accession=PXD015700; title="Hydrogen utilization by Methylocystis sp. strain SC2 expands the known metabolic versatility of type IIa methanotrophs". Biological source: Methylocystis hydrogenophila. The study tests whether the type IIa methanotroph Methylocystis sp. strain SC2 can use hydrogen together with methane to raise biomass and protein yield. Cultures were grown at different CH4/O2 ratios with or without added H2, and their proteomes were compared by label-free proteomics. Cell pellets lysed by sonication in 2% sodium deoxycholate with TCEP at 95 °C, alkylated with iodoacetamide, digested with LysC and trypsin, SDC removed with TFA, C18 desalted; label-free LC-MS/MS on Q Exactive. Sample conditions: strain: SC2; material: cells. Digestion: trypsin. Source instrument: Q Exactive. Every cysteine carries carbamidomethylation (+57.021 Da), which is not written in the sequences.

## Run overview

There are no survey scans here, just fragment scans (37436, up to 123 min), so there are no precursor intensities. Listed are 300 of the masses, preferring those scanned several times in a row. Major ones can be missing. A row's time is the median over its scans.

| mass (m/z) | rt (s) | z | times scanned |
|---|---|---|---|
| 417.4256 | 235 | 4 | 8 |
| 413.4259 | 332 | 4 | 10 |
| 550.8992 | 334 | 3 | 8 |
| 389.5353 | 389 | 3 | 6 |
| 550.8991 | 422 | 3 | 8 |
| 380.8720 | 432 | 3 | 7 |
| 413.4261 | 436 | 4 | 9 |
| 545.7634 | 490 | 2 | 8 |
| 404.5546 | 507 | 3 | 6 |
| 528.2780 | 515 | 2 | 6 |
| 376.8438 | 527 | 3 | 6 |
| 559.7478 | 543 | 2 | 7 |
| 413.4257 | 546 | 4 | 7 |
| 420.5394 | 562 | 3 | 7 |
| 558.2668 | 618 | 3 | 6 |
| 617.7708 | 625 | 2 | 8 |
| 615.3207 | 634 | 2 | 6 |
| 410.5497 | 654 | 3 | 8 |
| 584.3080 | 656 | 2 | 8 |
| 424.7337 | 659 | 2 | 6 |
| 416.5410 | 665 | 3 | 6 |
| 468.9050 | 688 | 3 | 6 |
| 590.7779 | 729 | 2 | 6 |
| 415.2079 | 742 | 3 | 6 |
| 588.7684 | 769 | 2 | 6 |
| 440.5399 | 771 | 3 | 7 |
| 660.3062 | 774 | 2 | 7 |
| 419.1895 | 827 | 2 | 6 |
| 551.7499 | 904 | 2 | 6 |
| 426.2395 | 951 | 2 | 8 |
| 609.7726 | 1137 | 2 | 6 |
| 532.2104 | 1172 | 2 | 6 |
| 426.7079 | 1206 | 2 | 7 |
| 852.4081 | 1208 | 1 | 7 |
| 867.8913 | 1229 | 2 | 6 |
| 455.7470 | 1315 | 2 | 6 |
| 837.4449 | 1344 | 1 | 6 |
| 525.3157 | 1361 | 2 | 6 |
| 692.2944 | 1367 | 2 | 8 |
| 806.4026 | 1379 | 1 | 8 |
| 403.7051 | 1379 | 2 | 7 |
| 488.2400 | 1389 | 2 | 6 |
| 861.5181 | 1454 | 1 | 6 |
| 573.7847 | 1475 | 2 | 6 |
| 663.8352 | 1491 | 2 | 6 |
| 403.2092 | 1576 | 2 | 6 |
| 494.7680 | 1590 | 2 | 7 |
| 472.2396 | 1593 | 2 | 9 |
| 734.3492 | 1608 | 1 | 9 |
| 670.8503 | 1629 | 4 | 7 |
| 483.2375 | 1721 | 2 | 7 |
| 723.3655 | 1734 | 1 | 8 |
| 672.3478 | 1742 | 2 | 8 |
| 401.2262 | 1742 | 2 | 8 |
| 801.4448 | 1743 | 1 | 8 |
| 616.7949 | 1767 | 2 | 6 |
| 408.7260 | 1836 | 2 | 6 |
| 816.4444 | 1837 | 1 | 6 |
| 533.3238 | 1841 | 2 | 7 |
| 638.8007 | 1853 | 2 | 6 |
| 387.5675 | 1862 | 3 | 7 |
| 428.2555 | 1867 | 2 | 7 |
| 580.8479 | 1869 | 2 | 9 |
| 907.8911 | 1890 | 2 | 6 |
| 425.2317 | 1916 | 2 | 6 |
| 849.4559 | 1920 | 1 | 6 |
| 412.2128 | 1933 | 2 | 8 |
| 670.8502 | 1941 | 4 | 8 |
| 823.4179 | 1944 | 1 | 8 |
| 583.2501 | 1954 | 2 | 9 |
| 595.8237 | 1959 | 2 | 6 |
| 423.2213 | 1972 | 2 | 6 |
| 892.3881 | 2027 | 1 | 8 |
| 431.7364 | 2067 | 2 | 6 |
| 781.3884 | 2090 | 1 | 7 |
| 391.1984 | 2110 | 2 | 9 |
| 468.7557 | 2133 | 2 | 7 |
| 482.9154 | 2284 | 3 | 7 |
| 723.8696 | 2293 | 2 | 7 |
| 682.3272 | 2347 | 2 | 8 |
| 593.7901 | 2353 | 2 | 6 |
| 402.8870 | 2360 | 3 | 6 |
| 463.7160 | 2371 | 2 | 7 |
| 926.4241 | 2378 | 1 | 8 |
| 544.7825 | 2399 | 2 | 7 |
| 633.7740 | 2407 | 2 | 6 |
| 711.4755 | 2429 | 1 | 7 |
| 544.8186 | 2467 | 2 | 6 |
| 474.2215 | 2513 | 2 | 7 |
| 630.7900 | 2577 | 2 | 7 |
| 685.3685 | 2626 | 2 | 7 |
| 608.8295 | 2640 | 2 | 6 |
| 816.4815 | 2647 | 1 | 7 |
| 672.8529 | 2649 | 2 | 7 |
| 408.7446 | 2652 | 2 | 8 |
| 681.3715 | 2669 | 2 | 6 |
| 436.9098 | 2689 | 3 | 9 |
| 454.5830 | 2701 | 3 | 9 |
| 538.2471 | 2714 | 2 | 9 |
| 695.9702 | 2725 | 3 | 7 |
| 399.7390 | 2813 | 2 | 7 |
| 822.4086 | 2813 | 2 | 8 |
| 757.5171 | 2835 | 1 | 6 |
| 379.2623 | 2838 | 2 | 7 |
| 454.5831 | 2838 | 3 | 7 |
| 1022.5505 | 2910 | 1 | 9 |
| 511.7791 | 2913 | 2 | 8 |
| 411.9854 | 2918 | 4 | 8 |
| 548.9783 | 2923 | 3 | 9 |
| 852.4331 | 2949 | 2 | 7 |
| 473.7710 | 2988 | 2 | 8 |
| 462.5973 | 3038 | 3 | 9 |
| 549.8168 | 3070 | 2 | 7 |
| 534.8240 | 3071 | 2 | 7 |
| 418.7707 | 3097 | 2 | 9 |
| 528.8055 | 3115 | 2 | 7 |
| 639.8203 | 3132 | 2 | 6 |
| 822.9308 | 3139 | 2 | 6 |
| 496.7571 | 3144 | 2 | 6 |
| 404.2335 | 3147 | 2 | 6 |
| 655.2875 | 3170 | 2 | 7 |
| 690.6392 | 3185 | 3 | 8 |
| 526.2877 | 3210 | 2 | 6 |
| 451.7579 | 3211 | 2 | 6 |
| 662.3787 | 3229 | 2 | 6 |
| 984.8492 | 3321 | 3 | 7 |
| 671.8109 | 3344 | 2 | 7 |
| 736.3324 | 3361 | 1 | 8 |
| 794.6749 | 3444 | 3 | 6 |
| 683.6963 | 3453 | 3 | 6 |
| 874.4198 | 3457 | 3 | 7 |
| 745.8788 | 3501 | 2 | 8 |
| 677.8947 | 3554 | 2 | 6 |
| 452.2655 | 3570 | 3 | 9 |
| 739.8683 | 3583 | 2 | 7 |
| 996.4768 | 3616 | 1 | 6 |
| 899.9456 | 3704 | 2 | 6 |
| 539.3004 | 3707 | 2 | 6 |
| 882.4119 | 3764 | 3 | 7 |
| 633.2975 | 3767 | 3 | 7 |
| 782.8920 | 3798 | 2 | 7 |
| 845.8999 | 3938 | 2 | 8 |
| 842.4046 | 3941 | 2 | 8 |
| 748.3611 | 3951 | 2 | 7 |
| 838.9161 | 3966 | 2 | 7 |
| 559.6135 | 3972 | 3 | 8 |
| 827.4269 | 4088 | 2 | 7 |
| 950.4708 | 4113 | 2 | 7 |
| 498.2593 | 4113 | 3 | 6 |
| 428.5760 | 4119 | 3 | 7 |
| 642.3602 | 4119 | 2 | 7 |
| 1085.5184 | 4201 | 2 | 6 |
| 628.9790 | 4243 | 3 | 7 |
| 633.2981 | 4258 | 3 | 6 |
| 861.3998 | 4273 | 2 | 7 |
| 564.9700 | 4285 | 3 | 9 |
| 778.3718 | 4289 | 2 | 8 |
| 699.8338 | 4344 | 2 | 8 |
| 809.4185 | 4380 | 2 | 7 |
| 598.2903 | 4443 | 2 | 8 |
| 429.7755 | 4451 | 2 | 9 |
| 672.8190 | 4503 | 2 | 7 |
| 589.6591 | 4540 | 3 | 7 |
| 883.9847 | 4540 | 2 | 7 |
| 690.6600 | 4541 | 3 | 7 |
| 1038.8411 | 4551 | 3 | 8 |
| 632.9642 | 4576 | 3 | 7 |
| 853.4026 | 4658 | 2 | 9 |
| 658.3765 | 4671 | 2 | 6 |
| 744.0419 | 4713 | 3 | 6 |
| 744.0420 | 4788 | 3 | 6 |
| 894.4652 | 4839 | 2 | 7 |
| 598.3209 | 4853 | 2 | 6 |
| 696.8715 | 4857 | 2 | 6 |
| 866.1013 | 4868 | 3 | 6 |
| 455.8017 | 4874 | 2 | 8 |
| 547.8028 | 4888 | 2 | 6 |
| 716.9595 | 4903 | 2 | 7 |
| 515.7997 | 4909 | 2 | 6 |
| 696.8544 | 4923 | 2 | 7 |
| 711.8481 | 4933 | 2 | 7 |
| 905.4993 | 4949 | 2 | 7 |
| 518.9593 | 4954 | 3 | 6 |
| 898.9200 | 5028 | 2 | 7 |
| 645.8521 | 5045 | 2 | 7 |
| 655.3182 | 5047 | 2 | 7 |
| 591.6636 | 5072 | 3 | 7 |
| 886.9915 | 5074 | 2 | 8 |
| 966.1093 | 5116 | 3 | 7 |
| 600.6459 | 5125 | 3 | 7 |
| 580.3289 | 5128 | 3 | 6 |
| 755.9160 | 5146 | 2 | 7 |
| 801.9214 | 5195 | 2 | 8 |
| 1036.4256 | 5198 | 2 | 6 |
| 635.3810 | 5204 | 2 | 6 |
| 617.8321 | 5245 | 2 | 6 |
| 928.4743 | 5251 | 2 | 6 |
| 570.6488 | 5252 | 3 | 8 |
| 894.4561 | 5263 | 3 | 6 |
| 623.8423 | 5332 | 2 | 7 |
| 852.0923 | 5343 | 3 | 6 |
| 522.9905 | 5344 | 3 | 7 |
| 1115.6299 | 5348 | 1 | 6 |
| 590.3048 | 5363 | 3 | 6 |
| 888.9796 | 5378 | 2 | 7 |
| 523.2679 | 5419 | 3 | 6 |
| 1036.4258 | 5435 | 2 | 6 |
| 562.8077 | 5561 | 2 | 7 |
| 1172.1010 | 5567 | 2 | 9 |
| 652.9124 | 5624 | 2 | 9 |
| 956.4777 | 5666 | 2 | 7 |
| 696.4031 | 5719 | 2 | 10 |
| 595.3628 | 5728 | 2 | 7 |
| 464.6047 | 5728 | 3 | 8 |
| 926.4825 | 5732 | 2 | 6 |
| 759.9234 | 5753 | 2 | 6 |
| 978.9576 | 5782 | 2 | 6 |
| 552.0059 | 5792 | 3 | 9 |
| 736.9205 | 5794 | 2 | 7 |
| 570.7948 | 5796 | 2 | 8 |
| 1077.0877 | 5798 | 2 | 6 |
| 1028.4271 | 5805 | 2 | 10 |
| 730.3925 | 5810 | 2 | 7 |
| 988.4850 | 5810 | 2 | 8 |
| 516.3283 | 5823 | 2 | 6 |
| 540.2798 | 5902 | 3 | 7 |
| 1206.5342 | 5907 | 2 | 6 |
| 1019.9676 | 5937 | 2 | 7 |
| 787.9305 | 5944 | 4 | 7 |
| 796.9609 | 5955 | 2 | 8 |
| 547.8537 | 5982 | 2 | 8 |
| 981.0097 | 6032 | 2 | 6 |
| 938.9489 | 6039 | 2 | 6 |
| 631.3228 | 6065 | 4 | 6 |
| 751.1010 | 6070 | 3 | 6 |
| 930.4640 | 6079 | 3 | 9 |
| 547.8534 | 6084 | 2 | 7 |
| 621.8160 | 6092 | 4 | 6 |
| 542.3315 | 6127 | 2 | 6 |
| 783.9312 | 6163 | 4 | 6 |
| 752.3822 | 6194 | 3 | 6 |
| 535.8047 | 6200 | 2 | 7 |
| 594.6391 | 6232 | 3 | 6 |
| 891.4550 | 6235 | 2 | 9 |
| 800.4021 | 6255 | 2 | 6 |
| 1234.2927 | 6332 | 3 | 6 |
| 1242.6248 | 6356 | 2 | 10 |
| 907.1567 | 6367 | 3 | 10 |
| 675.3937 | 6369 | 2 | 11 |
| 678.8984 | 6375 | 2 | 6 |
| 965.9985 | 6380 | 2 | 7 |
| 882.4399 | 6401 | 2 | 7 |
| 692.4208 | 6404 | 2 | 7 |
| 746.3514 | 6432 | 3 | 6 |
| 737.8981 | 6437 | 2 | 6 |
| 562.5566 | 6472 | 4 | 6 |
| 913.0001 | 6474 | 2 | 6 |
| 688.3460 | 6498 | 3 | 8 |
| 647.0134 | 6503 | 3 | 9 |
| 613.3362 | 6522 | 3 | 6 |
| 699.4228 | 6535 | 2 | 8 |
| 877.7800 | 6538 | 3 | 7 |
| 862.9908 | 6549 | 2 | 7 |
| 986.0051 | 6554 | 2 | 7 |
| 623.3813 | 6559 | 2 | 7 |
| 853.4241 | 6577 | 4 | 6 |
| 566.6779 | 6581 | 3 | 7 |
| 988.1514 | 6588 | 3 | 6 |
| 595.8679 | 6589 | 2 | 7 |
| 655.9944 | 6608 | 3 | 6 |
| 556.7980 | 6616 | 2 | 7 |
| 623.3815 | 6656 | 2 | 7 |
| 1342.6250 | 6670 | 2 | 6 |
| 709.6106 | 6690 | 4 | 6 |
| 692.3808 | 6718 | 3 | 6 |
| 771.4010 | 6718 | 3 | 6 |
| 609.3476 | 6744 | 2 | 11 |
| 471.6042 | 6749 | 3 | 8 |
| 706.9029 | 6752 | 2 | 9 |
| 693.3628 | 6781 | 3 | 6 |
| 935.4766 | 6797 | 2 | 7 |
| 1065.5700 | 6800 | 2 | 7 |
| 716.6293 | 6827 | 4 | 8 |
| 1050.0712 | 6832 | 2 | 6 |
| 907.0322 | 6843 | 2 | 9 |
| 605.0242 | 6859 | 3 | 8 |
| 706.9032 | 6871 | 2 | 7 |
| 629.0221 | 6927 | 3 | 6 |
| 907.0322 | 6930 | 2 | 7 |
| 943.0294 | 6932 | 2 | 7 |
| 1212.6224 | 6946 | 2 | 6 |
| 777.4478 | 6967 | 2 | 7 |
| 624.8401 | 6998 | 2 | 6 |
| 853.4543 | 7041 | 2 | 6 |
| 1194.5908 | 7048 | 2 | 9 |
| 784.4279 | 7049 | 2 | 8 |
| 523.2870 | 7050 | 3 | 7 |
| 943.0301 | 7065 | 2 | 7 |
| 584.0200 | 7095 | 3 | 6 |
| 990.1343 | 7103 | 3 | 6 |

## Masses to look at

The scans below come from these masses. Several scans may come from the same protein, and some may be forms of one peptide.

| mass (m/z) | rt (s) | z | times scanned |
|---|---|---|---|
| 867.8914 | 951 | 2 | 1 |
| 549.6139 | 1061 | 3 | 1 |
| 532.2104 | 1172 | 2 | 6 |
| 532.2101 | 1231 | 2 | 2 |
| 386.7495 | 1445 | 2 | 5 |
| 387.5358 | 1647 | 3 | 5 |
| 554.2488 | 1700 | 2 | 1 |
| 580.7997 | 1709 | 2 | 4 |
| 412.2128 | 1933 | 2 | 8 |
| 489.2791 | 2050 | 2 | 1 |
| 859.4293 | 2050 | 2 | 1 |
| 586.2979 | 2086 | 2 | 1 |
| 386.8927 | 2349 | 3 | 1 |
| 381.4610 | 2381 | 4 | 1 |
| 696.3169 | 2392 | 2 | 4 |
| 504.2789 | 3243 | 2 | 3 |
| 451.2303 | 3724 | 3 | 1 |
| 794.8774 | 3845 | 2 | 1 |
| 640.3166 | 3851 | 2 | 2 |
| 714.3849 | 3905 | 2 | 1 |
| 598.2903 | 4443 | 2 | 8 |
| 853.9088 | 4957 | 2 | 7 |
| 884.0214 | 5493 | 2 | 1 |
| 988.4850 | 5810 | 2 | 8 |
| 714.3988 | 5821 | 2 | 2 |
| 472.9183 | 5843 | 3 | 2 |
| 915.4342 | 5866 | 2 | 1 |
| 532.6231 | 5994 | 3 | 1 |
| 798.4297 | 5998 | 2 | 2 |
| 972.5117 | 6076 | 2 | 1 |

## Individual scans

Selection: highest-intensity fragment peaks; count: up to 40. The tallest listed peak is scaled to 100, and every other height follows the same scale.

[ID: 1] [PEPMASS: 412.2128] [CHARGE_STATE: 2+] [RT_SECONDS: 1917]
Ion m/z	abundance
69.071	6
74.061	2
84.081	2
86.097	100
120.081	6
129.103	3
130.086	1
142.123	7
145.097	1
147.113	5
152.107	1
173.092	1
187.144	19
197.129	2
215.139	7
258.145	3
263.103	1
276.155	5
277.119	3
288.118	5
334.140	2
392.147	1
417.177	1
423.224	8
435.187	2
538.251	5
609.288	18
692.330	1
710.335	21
Proposed peptides:
1) ITADFEK (0.99)
From: Hsp20/alpha crystallin family protein (EHO51_08960, A0A3G8M7R9, Methylocystis rosea)
Fragment assignments: {"74.061": "T immonium", "84.081": "K-17 immonium", "86.097": "L/I immonium", "120.081": "F immonium", "129.103": "y1-18", "130.086": "y1-17", "145.097": "int TA-28", "147.113": "y1", "173.092": "int TA", "187.144": "a2", "197.129": "b2-18", "215.139": "b2", "258.145": "y2-18", "263.103": "int DF", "276.155": "y2", "277.119": "int FE", "288.118": "int TAD", "334.140": "int ADF", "392.147": "int DFE", "423.224": "y3", "435.187": "int TADF", "538.251": "y4", "609.288": "y5", "692.330": "y6-18", "710.335": "y6"}

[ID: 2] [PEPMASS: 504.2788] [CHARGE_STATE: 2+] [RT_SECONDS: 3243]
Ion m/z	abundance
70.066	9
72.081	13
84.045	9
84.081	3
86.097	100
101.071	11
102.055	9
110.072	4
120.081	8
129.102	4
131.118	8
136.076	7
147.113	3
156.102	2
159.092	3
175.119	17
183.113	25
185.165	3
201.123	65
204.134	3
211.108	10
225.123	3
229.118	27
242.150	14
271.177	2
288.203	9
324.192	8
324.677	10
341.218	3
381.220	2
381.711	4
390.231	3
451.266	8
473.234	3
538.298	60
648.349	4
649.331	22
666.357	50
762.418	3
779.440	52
Proposed peptides:
1) EVLQSYLR (0.99)
From: DUF3126 family protein (F7D13_05775, A0ABX6EGG5, Methylocystis rosea)
Fragment assignments: {"72.081": "V immonium", "84.045": "E-18 immonium", "86.097": "L/I immonium", "101.071": "Q immonium", "102.055": "a1", "136.076": "Y immonium", "175.119": "y1", "201.123": "a2", "211.108": "b2-18", "229.118": "b2", "242.150": "int LQ", "271.177": "y2-17", "288.203": "y2", "324.192": "b3-18", "324.677": "y5-18^2", "341.218": "int VLQ", "381.220": "y6-18^2", "381.711": "y6-17^2", "451.266": "y3", "538.298": "y4", "648.349": "y5-18", "649.331": "y5-17", "666.357": "y5", "762.418": "y6-17", "779.440": "y6"}

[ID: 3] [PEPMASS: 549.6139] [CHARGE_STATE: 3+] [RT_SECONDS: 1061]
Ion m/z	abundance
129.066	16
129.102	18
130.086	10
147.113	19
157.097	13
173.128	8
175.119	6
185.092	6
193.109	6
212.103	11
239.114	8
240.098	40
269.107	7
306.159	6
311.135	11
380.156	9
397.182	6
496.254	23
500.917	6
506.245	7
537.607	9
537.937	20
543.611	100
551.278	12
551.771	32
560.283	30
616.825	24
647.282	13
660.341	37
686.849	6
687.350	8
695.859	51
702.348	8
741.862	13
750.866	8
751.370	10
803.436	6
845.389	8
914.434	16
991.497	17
Proposed peptides:
1) QQASIQGMEERNKK (0.99)
From: Methanol dehydrogenase [cytochrome c] subunit 2 (LMG27198_46110, A0A9W6LUL7, Methylocystis echinoides)
Fragment assignments: {"129.102": "y1-18", "130.086": "y1-17", "147.113": "y1", "239.114": "b2-18", "240.098": "b2-17", "311.135": "b3-17", "397.182": "b4-18", "496.254": "y8^2", "543.611": "p-18^3", "551.278": "y9-18^2", "551.771": "y9-17^2", "560.283": "y9^2", "616.825": "y10^2", "660.341": "y11^2", "686.849": "y12-18^2", "687.350": "y12-17^2", "695.859": "y12^2", "741.862": "b13-18^2", "750.866": "b13^2", "751.370": "y13-17^2", "803.436": "y6", "991.497": "y8"}

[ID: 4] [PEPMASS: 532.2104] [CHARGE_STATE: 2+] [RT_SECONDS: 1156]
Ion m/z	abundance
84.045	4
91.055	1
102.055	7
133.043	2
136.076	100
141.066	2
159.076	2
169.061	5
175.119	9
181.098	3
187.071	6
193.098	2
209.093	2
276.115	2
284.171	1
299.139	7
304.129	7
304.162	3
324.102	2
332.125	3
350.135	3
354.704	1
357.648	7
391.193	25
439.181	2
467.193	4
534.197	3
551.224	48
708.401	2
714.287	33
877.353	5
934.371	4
Proposed peptides:
1) EGYYCSER (0.99)
From: Hsp20/alpha crystallin family protein (EHO51_08960, A0A3G8M7R9, Methylocystis rosea)
Fragment assignments: {"84.045": "E-18 immonium", "102.055": "a1", "133.043": "C(cam) immonium", "136.076": "Y immonium", "159.076": "a2", "169.061": "b2-18", "175.119": "y1", "187.071": "b2", "276.115": "y4^2", "304.162": "y2", "324.102": "int YC", "332.125": "b3-18", "350.135": "b3", "357.648": "y5^2", "391.193": "y3", "439.181": "y6^2", "534.197": "y4-17", "551.224": "y4", "714.287": "y5", "877.353": "y6", "934.371": "y7"}

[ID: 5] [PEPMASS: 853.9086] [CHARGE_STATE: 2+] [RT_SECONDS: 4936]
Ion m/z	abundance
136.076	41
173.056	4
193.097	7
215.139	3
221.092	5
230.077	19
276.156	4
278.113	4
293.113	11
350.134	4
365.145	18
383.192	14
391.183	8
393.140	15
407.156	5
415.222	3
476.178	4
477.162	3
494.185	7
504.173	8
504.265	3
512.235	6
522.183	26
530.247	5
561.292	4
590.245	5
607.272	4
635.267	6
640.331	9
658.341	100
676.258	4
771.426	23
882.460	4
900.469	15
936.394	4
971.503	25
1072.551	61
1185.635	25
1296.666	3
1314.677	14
Proposed peptides:
1) DGGYEITAELPGLDEK (0.99)
From: Hsp20/alpha crystallin family protein (EHO51_08960, A0A3G8M7R9, Methylocystis rosea)
Fragment assignments: {"136.076": "Y immonium", "173.056": "b2", "193.097": "int GY-28", "215.139": "int IT", "221.092": "int GY", "230.077": "b3", "276.156": "y2", "278.113": "int GGY", "293.113": "int YE", "350.134": "int GYE", "365.145": "a4", "383.192": "int PGLD", "391.183": "y3", "393.140": "b4", "407.156": "int GGYE", "415.222": "int EITA", "494.185": "a5", "504.173": "b5-18", "504.265": "y4", "512.235": "int PGLDE", "522.183": "b5", "561.292": "y5", "607.272": "a6", "635.267": "b6", "640.331": "y6-18", "658.341": "y6", "771.426": "y7", "882.460": "y8-18", "900.469": "y8", "936.394": "b9", "971.503": "y9", "1072.551": "y10", "1185.635": "y11", "1296.666": "y12-18", "1314.677": "y12"}

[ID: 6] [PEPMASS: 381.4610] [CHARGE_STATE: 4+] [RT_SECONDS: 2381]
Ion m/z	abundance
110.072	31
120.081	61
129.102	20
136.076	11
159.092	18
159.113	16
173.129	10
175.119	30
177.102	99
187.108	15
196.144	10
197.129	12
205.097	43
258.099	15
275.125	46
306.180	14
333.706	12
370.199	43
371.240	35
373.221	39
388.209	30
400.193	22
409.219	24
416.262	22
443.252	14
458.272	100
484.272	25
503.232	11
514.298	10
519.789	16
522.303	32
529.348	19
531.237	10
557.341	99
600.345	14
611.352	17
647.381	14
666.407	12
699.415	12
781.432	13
Proposed peptides:
1) HHIPASVDHLIQR (0.99)
From: Probable glycine dehydrogenase (decarboxylating) subunit 1 (gcvPA, A0A3G8M9N3, Methylocystis rosea)
Fragment assignments: {"110.072": "H immonium", "175.119": "y1", "275.125": "b2", "333.706": "y5^2", "370.199": "b3-18", "388.209": "b3", "416.262": "y3", "484.272": "y8^2", "519.789": "y9^2", "529.348": "y4", "666.407": "y5", "781.432": "y6"}

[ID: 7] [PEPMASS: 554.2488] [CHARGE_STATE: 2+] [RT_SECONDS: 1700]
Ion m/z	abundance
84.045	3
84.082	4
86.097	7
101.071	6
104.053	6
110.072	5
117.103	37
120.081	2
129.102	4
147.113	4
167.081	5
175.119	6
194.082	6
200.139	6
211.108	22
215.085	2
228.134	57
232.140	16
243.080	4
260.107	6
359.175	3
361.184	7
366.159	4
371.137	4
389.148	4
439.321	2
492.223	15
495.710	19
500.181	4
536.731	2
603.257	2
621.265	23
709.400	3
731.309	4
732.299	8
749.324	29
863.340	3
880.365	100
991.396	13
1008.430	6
Proposed peptides:
1) VQMQEMEGR (0.99)
From: Tryptophan synthase beta chain (trpB, A0ABX6EHD1, Methylocystis rosea)
Fragment assignments: {"84.045": "E-18 immonium", "101.071": "Q immonium", "104.053": "M immonium", "175.119": "y1", "200.139": "a2", "211.108": "b2-17", "228.134": "b2", "232.140": "y2", "260.107": "int QM", "359.175": "b3", "361.184": "y3", "366.159": "y6-18^2", "371.137": "int MQE-18", "389.148": "int MQE", "492.223": "y4", "495.710": "y8-18^2", "603.257": "y5-18", "621.265": "y5", "731.309": "y6-18", "732.299": "y6-17", "749.324": "y6", "863.340": "y7-17", "880.365": "y7", "991.396": "y8-17", "1008.430": "y8"}

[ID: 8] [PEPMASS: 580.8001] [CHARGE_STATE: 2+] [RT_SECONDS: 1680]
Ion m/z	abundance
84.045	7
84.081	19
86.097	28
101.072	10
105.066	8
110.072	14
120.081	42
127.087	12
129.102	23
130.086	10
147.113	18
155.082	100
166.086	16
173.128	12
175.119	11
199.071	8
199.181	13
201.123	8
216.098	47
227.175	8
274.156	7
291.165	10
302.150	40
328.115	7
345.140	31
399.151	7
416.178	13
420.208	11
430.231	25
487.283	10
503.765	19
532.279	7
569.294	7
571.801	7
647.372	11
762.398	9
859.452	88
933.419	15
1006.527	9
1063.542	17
Proposed peptides:
1) PGFPDKVEGSK (0.99)
From: Methanol dehydrogenase [cytochrome c] subunit 2 (LMG27198_46110, A0A9W6LUL7, Methylocystis echinoides)
Fragment assignments: {"84.045": "E-18 immonium", "84.081": "K-17 immonium", "120.081": "F immonium", "127.087": "a2", "129.102": "y1-18", "130.086": "y1-17", "147.113": "y1", "155.082": "b2", "274.156": "a3", "291.165": "y3", "302.150": "b3", "420.208": "y4", "430.231": "y8^2", "503.765": "y9^2", "532.279": "y10^2", "569.294": "int PDKVE", "571.801": "p-18^2", "647.372": "y6", "762.398": "y7", "859.452": "y8", "1006.527": "y9", "1063.542": "y10"}

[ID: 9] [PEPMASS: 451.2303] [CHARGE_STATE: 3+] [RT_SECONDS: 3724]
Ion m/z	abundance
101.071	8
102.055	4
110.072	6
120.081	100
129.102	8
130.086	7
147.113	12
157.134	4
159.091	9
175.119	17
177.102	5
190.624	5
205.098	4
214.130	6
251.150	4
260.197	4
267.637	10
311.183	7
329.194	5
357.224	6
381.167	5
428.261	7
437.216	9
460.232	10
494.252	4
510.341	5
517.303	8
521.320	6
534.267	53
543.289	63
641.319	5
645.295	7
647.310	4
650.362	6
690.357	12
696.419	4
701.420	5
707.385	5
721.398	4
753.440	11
Proposed peptides:
1) RSLADFQPFDR (0.99)
From: Hsp20/alpha crystallin family protein (EHO51_08960, A0A3G8M7R9, Methylocystis rosea)
Fragment assignments: {"101.071": "Q immonium", "120.081": "F immonium", "175.119": "y1", "267.637": "y4^2", "357.224": "b3", "428.261": "b4", "437.216": "y3", "534.267": "y4", "543.289": "b5", "645.295": "y5-17", "690.357": "b6"}

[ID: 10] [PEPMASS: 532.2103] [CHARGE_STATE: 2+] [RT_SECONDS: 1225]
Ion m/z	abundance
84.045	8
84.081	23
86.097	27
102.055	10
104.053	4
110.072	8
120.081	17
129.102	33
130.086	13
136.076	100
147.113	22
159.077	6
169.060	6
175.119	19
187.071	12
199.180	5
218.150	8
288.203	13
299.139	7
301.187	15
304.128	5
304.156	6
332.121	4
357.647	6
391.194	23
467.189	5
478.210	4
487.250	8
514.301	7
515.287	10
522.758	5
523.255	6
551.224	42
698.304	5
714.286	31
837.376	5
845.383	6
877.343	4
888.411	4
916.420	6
Same precursor as scan 4. The peaks in common include that scan's b2, y1, y3, y4, y5, y5^2 and y6.
Proposed peptides:
1) EGYYCSER (0.99)
From: Hsp20/alpha crystallin family protein (EHO51_08960, A0A3G8M7R9, Methylocystis rosea)
Fragment assignments: {"84.045": "E-18 immonium", "102.055": "a1", "136.076": "Y immonium", "159.077": "a2", "169.060": "b2-18", "175.119": "y1", "187.071": "b2", "332.121": "b3-18", "357.647": "y5^2", "391.194": "y3", "551.224": "y4", "714.286": "y5", "877.343": "y6"}

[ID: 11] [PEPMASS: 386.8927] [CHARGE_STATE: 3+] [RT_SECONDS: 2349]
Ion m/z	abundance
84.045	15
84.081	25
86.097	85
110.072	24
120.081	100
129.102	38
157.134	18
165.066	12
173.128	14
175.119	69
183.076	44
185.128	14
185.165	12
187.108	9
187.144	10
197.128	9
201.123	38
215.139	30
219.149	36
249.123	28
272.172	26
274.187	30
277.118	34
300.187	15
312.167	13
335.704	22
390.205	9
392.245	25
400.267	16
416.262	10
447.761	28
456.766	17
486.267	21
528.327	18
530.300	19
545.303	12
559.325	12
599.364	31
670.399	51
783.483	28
Proposed peptides:
1) VFELAAQKPR (0.99)
From: Tryptophan synthase beta chain (trpB, A0ABX6EHD1, Methylocystis rosea)
Fragment assignments: {"84.045": "E-18 immonium", "84.081": "K-17 immonium", "86.097": "L/I immonium", "120.081": "F immonium", "157.134": "int LA-28", "175.119": "y1", "185.128": "int LA", "219.149": "a2", "249.123": "int FE-28", "272.172": "y2", "277.118": "int FE", "300.187": "y5^2", "335.704": "y6^2", "390.205": "int FEL", "392.245": "y7^2", "400.267": "y3", "447.761": "y8-18^2", "456.766": "y8^2", "528.327": "y4", "530.300": "y9^2", "599.364": "y5", "670.399": "y6", "783.483": "y7"}

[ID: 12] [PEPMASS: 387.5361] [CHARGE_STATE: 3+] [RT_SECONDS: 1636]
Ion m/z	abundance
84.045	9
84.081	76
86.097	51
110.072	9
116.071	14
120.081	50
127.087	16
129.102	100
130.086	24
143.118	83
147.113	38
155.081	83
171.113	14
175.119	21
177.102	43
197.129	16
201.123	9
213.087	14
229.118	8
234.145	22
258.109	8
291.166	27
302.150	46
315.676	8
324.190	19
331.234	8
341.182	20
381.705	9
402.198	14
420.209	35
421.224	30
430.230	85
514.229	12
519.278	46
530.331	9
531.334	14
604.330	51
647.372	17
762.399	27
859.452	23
Same neutral mass as scan 8, in a different charge state. The peaks in common include that scan's b3, y1, y3, y4, y6, y7, y8 and y8^2.
Proposed peptides:
1) PGFPDKVEGSK (0.99)
From: Methanol dehydrogenase [cytochrome c] subunit 2 (LMG27198_46110, A0A9W6LUL7, Methylocystis echinoides)
Fragment assignments: {"84.045": "E-18 immonium", "84.081": "K-17 immonium", "120.081": "F immonium", "127.087": "a2", "129.102": "y1-18", "130.086": "y1-17", "147.113": "y1", "155.081": "b2", "201.123": "int VE-28", "213.087": "int PD", "229.118": "int VE", "234.145": "y2", "291.166": "y3", "302.150": "b3", "315.676": "y6-17^2", "324.190": "y6^2", "341.182": "int PDK", "381.705": "y7^2", "402.198": "y4-18", "420.209": "y4", "421.224": "y8-18^2", "430.230": "y8^2", "514.229": "b5", "519.278": "y5", "647.372": "y6", "762.399": "y7", "859.452": "y8"}

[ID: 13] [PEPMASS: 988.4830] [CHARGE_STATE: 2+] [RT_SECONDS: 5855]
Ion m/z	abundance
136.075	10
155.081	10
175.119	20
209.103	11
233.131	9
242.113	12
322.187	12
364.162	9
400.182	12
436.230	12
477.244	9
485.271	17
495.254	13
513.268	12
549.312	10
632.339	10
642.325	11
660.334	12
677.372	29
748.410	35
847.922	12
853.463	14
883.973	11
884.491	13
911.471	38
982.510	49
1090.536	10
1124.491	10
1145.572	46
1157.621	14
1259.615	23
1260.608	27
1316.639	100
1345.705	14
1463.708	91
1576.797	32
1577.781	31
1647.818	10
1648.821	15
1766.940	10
Proposed peptides: no confident match

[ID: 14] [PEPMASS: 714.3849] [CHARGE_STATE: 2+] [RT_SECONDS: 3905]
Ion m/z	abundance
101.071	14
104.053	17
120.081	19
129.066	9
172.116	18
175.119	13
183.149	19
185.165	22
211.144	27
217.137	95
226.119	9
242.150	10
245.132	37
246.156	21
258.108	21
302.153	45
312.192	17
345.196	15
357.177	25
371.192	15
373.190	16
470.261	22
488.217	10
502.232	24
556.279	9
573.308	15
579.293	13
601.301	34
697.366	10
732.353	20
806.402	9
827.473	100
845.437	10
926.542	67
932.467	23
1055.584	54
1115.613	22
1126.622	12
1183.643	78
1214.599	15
Proposed peptides:
1) MLGAEVIPVQSGAR (0.99)
From: Tryptophan synthase beta chain (trpB, A0ABX6EHD1, Methylocystis rosea)
Fragment assignments: {"101.071": "Q immonium", "104.053": "M immonium", "129.066": "int GA", "175.119": "y1", "183.149": "int IP-28", "211.144": "int IP", "217.137": "a2", "242.150": "int LGA", "245.132": "b2", "246.156": "y2", "258.108": "int GAE", "302.153": "b3", "345.196": "a4", "357.177": "int GAEV", "371.192": "int LGAE", "373.190": "b4", "502.232": "b5", "573.308": "a6", "601.301": "b6", "697.366": "y7-17", "827.473": "y8", "926.542": "y9", "1055.584": "y10", "1126.622": "y11", "1183.643": "y12"}

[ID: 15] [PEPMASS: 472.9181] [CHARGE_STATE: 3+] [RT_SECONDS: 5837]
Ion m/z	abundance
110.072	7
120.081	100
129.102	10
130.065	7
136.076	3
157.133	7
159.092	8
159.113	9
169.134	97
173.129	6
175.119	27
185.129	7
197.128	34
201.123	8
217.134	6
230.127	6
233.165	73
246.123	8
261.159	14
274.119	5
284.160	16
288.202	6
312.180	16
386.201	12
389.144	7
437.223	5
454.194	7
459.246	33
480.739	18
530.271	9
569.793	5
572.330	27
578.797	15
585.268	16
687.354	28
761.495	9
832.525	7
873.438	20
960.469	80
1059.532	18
Proposed peptides:
1) IFPVSWDIFHR (0.99)
From: Xanthine-guanine phosphoribosyltransferase (gpt, A0A3G8M0B4, Methylocystis rosea)
Fragment assignments: {"110.072": "H immonium", "120.081": "F immonium", "159.092": "W immonium", "169.134": "int PV-28", "175.119": "y1", "197.128": "int PV", "230.127": "y3^2", "233.165": "a2", "246.123": "int SW-28", "261.159": "b2", "274.119": "int SW", "284.160": "int PVS", "312.180": "y2", "386.201": "y9^3", "389.144": "int SWD", "437.223": "y6^2", "459.246": "y3", "480.739": "y7^2", "530.271": "y8^2", "569.793": "y9-18^2", "572.330": "y4", "578.797": "y9^2", "585.268": "int PVSWD", "687.354": "y5", "873.438": "y6", "960.469": "y7", "1059.532": "y8"}

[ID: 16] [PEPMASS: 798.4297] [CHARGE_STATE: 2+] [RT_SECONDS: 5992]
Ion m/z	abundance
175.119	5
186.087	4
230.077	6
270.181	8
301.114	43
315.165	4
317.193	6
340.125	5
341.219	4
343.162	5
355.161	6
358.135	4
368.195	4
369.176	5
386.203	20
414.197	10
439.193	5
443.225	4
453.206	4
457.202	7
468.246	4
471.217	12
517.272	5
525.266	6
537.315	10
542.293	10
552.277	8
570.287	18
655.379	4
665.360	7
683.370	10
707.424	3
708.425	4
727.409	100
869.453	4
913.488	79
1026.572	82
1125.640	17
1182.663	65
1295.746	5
Proposed peptides:
1) AGGDIGVLWPIAEAAR (0.99)
From: Flagellar motor protein MotA (EHO51_00505, A0A3G8M232, Methylocystis rosea)
Fragment assignments: {"175.119": "y1", "186.087": "b3", "230.077": "int GGD", "270.181": "int IGV", "301.114": "b4", "317.193": "y3", "343.162": "int GGDI", "386.203": "a5", "414.197": "b5", "443.225": "a6", "453.206": "b6-18", "471.217": "b6", "517.272": "y5", "542.293": "a7", "552.277": "b7-18", "570.287": "b7", "655.379": "a8", "665.360": "b8-18", "683.370": "b8", "727.409": "y7", "869.453": "b9", "913.488": "y8", "1026.572": "y9", "1125.640": "y10", "1182.663": "y11", "1295.746": "y12"}

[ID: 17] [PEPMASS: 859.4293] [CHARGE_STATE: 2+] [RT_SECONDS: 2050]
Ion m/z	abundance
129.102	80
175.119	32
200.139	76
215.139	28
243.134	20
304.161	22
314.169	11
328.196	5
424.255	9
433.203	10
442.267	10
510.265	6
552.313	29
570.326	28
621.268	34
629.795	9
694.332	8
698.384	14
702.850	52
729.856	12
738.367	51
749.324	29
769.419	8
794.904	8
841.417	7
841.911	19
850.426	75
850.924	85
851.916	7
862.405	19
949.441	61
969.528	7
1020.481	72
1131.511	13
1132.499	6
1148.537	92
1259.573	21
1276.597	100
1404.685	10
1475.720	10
Proposed peptides:
1) EIAKQQASIQGMEER (0.99)
From: Methanol dehydrogenase [cytochrome c] subunit 2 (LMG27198_46110, A0A9W6LUL7, Methylocystis echinoides)
Fragment assignments: {"175.119": "y1", "200.139": "int AK", "215.139": "a2", "243.134": "b2", "304.161": "y2", "314.169": "b3", "328.196": "int AKQ", "424.255": "b4-18", "433.203": "y3", "442.267": "b4", "552.313": "b5-18", "570.326": "b5", "621.268": "y5", "629.795": "y11-18^2", "694.332": "y12-17^2", "698.384": "b6", "702.850": "y12^2", "729.856": "y13-17^2", "738.367": "y13^2", "749.324": "y6", "769.419": "b7", "794.904": "y14^2", "850.426": "p-18^2", "850.924": "p-17^2", "862.405": "y7", "949.441": "y8", "969.528": "b9", "1020.481": "y9", "1131.511": "y10-17", "1148.537": "y10", "1259.573": "y11-17", "1276.597": "y11", "1404.685": "y12", "1475.720": "y13"}

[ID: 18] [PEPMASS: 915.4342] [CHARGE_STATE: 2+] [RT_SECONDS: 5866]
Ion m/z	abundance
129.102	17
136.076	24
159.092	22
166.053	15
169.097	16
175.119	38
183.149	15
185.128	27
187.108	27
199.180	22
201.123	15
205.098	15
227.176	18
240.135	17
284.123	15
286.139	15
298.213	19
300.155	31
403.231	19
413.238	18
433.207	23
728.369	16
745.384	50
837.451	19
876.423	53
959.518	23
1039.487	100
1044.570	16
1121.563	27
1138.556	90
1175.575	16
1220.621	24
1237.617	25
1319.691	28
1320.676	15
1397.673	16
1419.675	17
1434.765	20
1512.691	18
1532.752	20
Proposed peptides:
1) FGLDCVVYMGAVDVER (0.99)
From: Tryptophan synthase beta chain (trpB, A0ABX6EHD1, Methylocystis rosea)
Fragment assignments: {"136.076": "Y immonium", "175.119": "y1", "205.098": "b2", "286.139": "int GLD", "403.231": "y3", "433.207": "b4", "728.369": "y7-17", "745.384": "y7", "876.423": "y8", "1039.487": "y9", "1138.556": "y10", "1237.617": "y11", "1397.673": "y12", "1512.691": "y13"}

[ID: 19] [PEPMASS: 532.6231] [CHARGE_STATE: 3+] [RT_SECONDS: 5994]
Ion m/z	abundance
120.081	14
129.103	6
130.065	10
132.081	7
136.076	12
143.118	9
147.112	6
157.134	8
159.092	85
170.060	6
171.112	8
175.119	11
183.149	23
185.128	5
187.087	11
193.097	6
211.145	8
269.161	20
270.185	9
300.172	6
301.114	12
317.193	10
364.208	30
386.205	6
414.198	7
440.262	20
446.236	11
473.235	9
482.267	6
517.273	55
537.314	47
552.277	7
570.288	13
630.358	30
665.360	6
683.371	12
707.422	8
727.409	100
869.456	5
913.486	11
The same neutral mass as scan 16, at another charge and at about the same time. Recurring here: scan 16's b7, b8, b9, y1, y3, y5, y7 and y8.
Proposed peptides:
1) AGGDIGVLWPIAEAAR (0.99)
From: Flagellar motor protein MotA (EHO51_00505, A0A3G8M232, Methylocystis rosea)
Fragment assignments: {"143.118": "int IG-28", "157.134": "int IA-28", "159.092": "W immonium", "171.112": "int IG", "175.119": "y1", "183.149": "int PI-28", "185.128": "int IA", "211.145": "int PI", "300.172": "int LW", "301.114": "b4", "317.193": "y3", "364.208": "y7^2", "386.205": "a5", "414.198": "b5", "446.236": "y4", "517.273": "y5", "552.277": "b7-18", "570.288": "b7", "630.358": "y6", "665.360": "b8-18", "683.371": "b8", "727.409": "y7", "869.456": "b9", "913.486": "y8"}

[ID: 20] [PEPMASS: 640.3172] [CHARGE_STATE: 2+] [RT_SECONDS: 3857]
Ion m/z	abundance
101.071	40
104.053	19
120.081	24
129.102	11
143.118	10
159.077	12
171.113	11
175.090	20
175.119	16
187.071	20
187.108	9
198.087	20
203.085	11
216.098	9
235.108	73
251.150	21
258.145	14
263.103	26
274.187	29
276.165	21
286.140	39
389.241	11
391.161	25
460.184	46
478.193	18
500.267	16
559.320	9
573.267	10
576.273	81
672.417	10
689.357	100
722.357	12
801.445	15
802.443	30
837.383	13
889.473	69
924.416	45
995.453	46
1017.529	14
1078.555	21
Proposed peptides:
1) DFQSIIGNETR (0.99)
From: Tryptophan synthase beta chain (trpB, A0ABX6EHD1, Methylocystis rosea)
Fragment assignments: {"101.071": "Q immonium", "120.081": "F immonium", "143.118": "int IG-28", "171.113": "int IG", "175.119": "y1", "198.087": "int QS-18", "216.098": "int QS", "235.108": "a2", "263.103": "b2", "276.165": "y2", "391.161": "b3", "460.184": "b4-18", "478.193": "b4", "500.267": "y9-18^2", "573.267": "b5-18", "576.273": "y5", "689.357": "y6", "802.443": "y7", "889.473": "y8", "1017.529": "y9"}

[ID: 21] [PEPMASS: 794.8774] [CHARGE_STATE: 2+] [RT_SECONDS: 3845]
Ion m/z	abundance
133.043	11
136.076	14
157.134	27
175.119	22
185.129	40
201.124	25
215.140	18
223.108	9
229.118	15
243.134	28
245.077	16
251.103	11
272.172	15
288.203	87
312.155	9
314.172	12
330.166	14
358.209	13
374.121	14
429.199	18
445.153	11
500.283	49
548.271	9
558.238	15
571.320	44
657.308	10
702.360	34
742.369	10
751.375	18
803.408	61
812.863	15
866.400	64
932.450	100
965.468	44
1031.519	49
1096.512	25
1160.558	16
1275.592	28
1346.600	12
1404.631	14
Proposed peptides:
1) LAEDEVETMAPDIR (0.99)
From: Probable glycine dehydrogenase (decarboxylating) subunit 1 (gcvPA, A0A3G8M9N3, Methylocystis rosea)
Fragment assignments: {"157.134": "a2", "175.119": "y1", "185.129": "b2", "201.124": "int EV-28", "229.118": "int EV", "245.077": "int ED", "288.203": "y2", "312.155": "int VET-18", "314.172": "b3", "330.166": "int VET", "374.121": "int EDE", "429.199": "b4", "500.283": "y4", "558.238": "b5", "571.320": "y5", "657.308": "b6", "702.360": "y6", "803.408": "y7", "932.450": "y8", "1031.519": "y9", "1160.558": "y10", "1275.592": "y11", "1404.631": "y12"}

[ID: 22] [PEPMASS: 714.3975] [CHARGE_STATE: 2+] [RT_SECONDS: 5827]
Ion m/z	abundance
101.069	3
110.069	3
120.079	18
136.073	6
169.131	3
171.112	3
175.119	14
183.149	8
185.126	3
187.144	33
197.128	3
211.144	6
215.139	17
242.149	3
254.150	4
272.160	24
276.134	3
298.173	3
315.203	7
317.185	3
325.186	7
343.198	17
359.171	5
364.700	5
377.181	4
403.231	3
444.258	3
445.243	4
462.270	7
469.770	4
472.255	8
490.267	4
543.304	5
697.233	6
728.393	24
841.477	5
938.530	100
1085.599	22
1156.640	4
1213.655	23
Proposed peptides:
1) TLGAFPLPVEIDR (0.99)
From: Ribose-5-phosphate isomerase A (rpiA, A0ABX6EL41, Methylocystis rosea)
Fragment assignments: {"120.079": "F immonium", "171.112": "int LG", "175.119": "y1", "183.149": "int PL-28", "187.144": "a2", "197.128": "b2-18", "211.144": "int PL", "215.139": "b2", "242.149": "int LGA", "254.150": "b3-18", "272.160": "b3", "276.134": "int GAF", "315.203": "a4", "325.186": "b4-18", "343.198": "b4", "364.700": "y6^2", "403.231": "y3", "462.270": "a5", "469.770": "y8^2", "472.255": "b5-18", "490.267": "b5", "543.304": "y9^2", "728.393": "y6", "841.477": "y7", "938.530": "y8", "1085.599": "y9", "1156.640": "y10", "1213.655": "y11"}

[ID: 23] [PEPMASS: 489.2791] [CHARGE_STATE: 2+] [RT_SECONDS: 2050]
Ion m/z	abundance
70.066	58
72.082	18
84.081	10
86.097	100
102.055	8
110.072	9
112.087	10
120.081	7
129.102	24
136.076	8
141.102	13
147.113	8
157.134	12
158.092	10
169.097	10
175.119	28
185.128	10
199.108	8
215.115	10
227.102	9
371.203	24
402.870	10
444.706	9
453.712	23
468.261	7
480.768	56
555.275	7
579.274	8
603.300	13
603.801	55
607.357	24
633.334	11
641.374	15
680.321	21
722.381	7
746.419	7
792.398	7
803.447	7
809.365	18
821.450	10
Proposed peptides:
1) RILDTFGR (0.45)
From: HAMP domain-containing protein (F7D13_16180, A0ABX6ENB8, Methylocystis rosea), if the peptide is right
Fragment assignments: {"86.097": "L/I immonium", "112.087": "R-17 immonium", "120.081": "F immonium", "158.092": "y1-17", "175.119": "y1", "215.115": "y2-17", "480.768": "p-17^2", "746.419": "b6", "803.447": "b7", "821.450": "y7"}

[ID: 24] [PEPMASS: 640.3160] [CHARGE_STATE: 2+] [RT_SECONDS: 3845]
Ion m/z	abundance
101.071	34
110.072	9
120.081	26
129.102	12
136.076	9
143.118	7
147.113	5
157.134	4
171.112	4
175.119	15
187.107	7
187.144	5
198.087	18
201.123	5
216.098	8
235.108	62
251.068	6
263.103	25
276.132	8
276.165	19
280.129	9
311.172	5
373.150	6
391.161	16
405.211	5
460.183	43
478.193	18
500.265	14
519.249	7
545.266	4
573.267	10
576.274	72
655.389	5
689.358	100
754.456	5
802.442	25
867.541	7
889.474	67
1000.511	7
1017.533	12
The same precursor as scan 20 and at about the same time. The peaks in common include that scan's b4, y1, y2, y5, y6, y7, y8 and y9.
Proposed peptides:
1) DFQSIIGNETR (0.99)
From: Tryptophan synthase beta chain (trpB, A0ABX6EHD1, Methylocystis rosea)
Fragment assignments: {"101.071": "Q immonium", "120.081": "F immonium", "143.118": "int IG-28", "171.112": "int IG", "175.119": "y1", "198.087": "int QS-18", "201.123": "int SI", "216.098": "int QS", "235.108": "a2", "263.103": "b2", "276.132": "int FQ", "276.165": "y2", "280.129": "y5-17^2", "373.150": "b3-18", "391.161": "b3", "405.211": "y3", "460.183": "b4-18", "478.193": "b4", "500.265": "y9-18^2", "519.249": "y4", "573.267": "b5-18", "576.274": "y5", "689.358": "y6", "802.442": "y7", "889.474": "y8", "1000.511": "y9-17", "1017.533": "y9"}

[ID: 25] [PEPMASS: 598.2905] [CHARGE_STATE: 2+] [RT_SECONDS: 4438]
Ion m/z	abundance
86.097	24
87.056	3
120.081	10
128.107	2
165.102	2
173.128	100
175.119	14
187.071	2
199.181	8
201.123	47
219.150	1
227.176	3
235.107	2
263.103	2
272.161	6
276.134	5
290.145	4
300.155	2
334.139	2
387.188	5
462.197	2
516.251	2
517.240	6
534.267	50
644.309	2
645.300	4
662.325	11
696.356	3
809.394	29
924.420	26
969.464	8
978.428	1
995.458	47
Against scan 9, this peptide measures about 156.10 Da lighter. Recurring here: scan 9's y1 and y4. Moved by the same mass: scan 9's b3 to 201.123 (b2 here), b4 to 272.161 (b3 here), b5 to 387.188 (b4 here).
Proposed peptides:
1) SLADFQPFDR (0.99)
From: Hsp20/alpha crystallin family protein (EHO51_08960, A0A3G8M7R9, Methylocystis rosea)
Fragment assignments: {"86.097": "L/I immonium", "120.081": "F immonium", "173.128": "a2", "175.119": "y1", "187.071": "int AD", "201.123": "b2", "235.107": "int DF-28", "263.103": "int DF", "272.161": "b3", "276.134": "int FQ", "290.145": "y2", "300.155": "int LAD", "334.139": "int ADF", "387.188": "b4", "462.197": "int ADFQ", "517.240": "y4-17", "534.267": "y4", "644.309": "b6-18", "809.394": "y6", "924.420": "y7", "978.428": "y8-17", "995.458": "y8"}

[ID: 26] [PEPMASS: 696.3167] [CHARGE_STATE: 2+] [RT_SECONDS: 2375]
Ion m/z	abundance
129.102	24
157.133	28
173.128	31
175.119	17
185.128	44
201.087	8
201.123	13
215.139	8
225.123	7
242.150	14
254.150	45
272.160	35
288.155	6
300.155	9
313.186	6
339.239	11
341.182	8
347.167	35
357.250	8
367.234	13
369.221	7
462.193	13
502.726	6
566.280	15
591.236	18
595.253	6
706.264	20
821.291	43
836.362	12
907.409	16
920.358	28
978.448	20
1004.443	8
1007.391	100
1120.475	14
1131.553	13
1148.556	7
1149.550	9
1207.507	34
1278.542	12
Proposed peptides:
1) IASISVDDEDGDR (0.99)
From: DUF3126 family protein (F7D13_05775, A0ABX6EGG5, Methylocystis rosea)
Fragment assignments: {"157.133": "a2", "173.128": "int SI-28", "175.119": "y1", "185.128": "b2", "201.123": "int SI", "254.150": "b3-18", "272.160": "b3", "288.155": "int SIS", "347.167": "y3", "367.234": "b4-18", "462.193": "y4", "591.236": "y5", "595.253": "y11-18^2", "706.264": "y6", "821.291": "y7", "920.358": "y8", "1007.391": "y9", "1120.475": "y10", "1207.507": "y11", "1278.542": "y12"}

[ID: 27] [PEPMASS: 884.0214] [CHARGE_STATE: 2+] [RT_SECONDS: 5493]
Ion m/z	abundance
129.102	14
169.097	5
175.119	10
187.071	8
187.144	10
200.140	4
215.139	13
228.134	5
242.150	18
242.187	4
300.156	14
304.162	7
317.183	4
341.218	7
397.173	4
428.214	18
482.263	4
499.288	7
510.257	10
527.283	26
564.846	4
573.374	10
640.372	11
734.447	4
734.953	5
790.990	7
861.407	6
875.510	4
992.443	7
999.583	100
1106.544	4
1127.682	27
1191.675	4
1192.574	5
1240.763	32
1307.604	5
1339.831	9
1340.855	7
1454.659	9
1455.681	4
Proposed peptides:
1) GEIQVLKPLTDTILAR (0.99)
From: Xanthine-guanine phosphoribosyltransferase (gpt, A0A3G8M0B4, Methylocystis rosea)
Fragment assignments: {"175.119": "y1", "187.071": "b2", "187.144": "int LT-28", "200.140": "int QV-28", "215.139": "int LT", "228.134": "int QV", "242.150": "int IQ", "242.187": "int LK", "300.156": "b3", "341.218": "int IQV", "428.214": "b4", "499.288": "a5", "510.257": "b5-17", "527.283": "b5", "573.374": "y5", "640.372": "b6", "734.447": "y13^2", "734.953": "y13^2 isotope", "790.990": "y14^2", "875.510": "p-17^2", "999.583": "y9", "1127.682": "y10", "1240.763": "y11", "1339.831": "y12"}

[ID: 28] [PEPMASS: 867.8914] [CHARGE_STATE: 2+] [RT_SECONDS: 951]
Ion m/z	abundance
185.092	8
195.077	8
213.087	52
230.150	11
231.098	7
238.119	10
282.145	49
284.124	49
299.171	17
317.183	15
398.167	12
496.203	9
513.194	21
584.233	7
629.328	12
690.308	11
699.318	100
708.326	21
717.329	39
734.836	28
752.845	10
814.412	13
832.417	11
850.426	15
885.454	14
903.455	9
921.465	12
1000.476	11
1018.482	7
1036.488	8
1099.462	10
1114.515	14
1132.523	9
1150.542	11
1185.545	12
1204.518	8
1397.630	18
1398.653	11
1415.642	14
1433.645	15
Proposed peptides: no peptide assigned

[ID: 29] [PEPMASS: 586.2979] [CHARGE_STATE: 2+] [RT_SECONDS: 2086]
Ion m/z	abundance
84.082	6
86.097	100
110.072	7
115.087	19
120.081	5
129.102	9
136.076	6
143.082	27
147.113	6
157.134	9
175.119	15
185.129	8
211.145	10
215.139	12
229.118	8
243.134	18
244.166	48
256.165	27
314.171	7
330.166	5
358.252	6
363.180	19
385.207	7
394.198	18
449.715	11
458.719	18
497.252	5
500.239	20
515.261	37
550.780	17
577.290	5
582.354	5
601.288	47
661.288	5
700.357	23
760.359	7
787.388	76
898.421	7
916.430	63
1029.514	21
Proposed peptides:
1) AALESVTHGMR (0.99)
From: Ribose-5-phosphate isomerase A (rpiA, A0ABX6EL41, Methylocystis rosea)
Fragment assignments: {"86.097": "L/I immonium", "110.072": "H immonium", "115.087": "a2", "143.082": "b2", "157.134": "int AL-28", "175.119": "y1", "185.129": "int AL", "215.139": "int LE-28", "243.134": "int LE", "256.165": "b3", "314.171": "int ALE", "330.166": "int LES", "363.180": "y3", "385.207": "b4", "394.198": "y7^2", "449.715": "y8-18^2", "458.719": "y8^2", "500.239": "y4", "515.261": "y9^2", "550.780": "y10^2", "577.290": "p-18^2", "601.288": "y5", "700.357": "y6", "787.388": "y7", "898.421": "y8-18", "916.430": "y8", "1029.514": "y9"}

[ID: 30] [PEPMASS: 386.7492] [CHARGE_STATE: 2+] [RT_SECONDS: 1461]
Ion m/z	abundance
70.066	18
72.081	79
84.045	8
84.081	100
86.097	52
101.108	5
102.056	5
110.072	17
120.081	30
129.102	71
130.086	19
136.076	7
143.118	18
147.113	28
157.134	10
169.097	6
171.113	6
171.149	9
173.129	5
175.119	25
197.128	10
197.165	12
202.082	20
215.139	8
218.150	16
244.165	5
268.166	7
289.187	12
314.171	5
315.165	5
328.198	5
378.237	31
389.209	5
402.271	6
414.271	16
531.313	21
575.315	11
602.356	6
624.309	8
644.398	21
Proposed peptides:
1) KIEIAAK (0.99)
From: Hsp20/alpha crystallin family protein (EHO51_08960, A0A3G8M7R9, Methylocystis rosea)
Fragment assignments: {"84.045": "E-18 immonium", "84.081": "K-17 immonium", "86.097": "L/I immonium", "101.108": "a1", "102.056": "E immonium", "129.102": "y1-18", "130.086": "y1-17", "147.113": "y1", "218.150": "y2", "289.187": "y3", "314.171": "int EIA", "378.237": "p-17^2", "402.271": "y4", "531.313": "y5", "644.398": "y6"}

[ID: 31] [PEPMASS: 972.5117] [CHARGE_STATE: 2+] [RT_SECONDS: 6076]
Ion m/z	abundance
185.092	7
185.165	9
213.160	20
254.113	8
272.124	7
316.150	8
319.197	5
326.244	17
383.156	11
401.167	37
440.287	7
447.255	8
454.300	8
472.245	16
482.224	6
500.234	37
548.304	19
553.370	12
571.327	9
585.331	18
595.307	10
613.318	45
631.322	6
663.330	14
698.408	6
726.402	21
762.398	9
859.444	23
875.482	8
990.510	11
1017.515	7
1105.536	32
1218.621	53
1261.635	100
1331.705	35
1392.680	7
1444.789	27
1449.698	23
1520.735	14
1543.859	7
Proposed peptides:
1) PSSEVLIIDDLVDTGATAK (0.99)
From: Xanthine-guanine phosphoribosyltransferase (gpt, A0A3G8M0B4, Methylocystis rosea)
Fragment assignments: {"185.092": "b2", "185.165": "int VL-28", "213.160": "int VL", "254.113": "b3-18", "272.124": "b3", "316.150": "int SEV", "319.197": "y3", "326.244": "int VLI", "383.156": "b4-18", "401.167": "b4", "447.255": "y5", "482.224": "b5-18", "500.234": "b5", "548.304": "y6", "595.307": "b6-18", "613.318": "b6", "663.330": "y7", "698.408": "a7", "726.402": "b7", "762.398": "y8", "875.482": "y9", "990.510": "y10", "1105.536": "y11", "1218.621": "y12", "1331.705": "y13", "1444.789": "y14", "1543.859": "y15"}

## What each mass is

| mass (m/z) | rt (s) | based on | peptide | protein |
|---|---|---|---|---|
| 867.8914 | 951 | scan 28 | unlabelled | - |
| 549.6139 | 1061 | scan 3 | QQASIQGMEERNKK | Methanol dehydrogenase [cytochrome c] subunit 2 (A0A9W6LUL7) |
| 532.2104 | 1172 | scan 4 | EGYYCSER | Hsp20/alpha crystallin family protein (A0A3G8M7R9) |
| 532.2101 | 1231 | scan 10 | EGYYCSER | Hsp20/alpha crystallin family protein (A0A3G8M7R9) |
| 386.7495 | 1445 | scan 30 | KIEIAAK | Hsp20/alpha crystallin family protein (A0A3G8M7R9) |
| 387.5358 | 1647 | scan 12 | PGFPDKVEGSK | Methanol dehydrogenase [cytochrome c] subunit 2 (A0A9W6LUL7) |
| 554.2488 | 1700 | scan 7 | VQMQEMEGR | trpB |
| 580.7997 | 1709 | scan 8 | PGFPDKVEGSK | Methanol dehydrogenase [cytochrome c] subunit 2 (A0A9W6LUL7) |
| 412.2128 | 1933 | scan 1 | ITADFEK | Hsp20/alpha crystallin family protein (A0A3G8M7R9) |
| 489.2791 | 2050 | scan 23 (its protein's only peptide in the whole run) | RILDTFGR (only a guess) | HAMP domain-containing protein (A0ABX6ENB8), if the peptide is right (rests on one peptide) |
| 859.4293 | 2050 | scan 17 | EIAKQQASIQGMEER | Methanol dehydrogenase [cytochrome c] subunit 2 (A0A9W6LUL7) |
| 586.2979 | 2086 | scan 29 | AALESVTHGMR | rpiA |
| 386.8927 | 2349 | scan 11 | VFELAAQKPR | trpB |
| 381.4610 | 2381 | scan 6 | HHIPASVDHLIQR | gcvPA |
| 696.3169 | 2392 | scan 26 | IASISVDDEDGDR | DUF3126 family protein (A0ABX6EGG5) |
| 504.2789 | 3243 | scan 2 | EVLQSYLR | DUF3126 family protein (A0ABX6EGG5) |
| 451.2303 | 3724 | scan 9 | RSLADFQPFDR | Hsp20/alpha crystallin family protein (A0A3G8M7R9) |
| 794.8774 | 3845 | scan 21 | LAEDEVETMAPDIR | gcvPA |
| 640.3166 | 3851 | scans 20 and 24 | DFQSIIGNETR | trpB |
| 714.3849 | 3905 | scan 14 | MLGAEVIPVQSGAR | trpB |
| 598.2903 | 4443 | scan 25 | SLADFQPFDR | Hsp20/alpha crystallin family protein (A0A3G8M7R9) |
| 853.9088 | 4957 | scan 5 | DGGYEITAELPGLDEK | Hsp20/alpha crystallin family protein (A0A3G8M7R9) |
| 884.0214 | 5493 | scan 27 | GEIQVLKPLTDTILAR | gpt |
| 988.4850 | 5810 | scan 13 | unlabelled | - |
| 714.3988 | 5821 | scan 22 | TLGAFPLPVEIDR | rpiA |
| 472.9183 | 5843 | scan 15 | IFPVSWDIFHR | gpt |
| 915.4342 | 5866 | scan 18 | FGLDCVVYMGAVDVER | trpB |
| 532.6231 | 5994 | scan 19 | AGGDIGVLWPIAEAAR | Flagellar motor protein MotA (A0A3G8M232) |
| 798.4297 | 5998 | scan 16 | AGGDIGVLWPIAEAAR | Flagellar motor protein MotA (A0A3G8M232) |
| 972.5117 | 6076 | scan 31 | PSSEVLIIDDLVDTGATAK | gpt |

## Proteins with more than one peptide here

- Scans 1, 4, 5, 9, 10, 25 and 30: 6 peptides of Hsp20/alpha crystallin family protein (EHO51_08960, A0A3G8M7R9, Methylocystis rosea). These scans cover residues 43-53, 68-83, 109-116, 136-142 and 161-167 of its 167 residues.
- Scans 2 and 26: 2 peptides of DUF3126 family protein (F7D13_05775, A0ABX6EGG5, Methylocystis rosea). These scans cover residues 43-55 and 68-75 of its 131 residues.
- Scans 3, 8, 12 and 17: 3 peptides of Methanol dehydrogenase [cytochrome c] subunit 2 (LMG27198_46110, A0A9W6LUL7, Methylocystis echinoides). These scans cover residues 40-50 and 59-76 of its 96 residues.
- Scans 6 and 21: 2 peptides of Probable glycine dehydrogenase (decarboxylating) subunit 1 (gcvPA, A0A3G8M9N3, Methylocystis rosea). These scans cover residues 79-91 and 176-189 of its 446 residues.
- Scans 7, 11, 14, 18, 20 and 24: 5 peptides of Tryptophan synthase beta chain (trpB, A0ABX6EHD1, Methylocystis rosea). These scans cover residues 144-159, 169-182, 221-240 and 377-386 of its 412 residues.
- Scans 15, 27 and 31: 3 peptides of Xanthine-guanine phosphoribosyltransferase (gpt, A0A3G8M0B4, Methylocystis rosea). These scans cover residues 7-17 and 73-107 of its 173 residues.
- Scans 22 and 29: 2 peptides of Ribose-5-phosphate isomerase A (rpiA, A0ABX6EL41, Methylocystis rosea). These scans cover residues 27-37 and 141-153 of its 251 residues.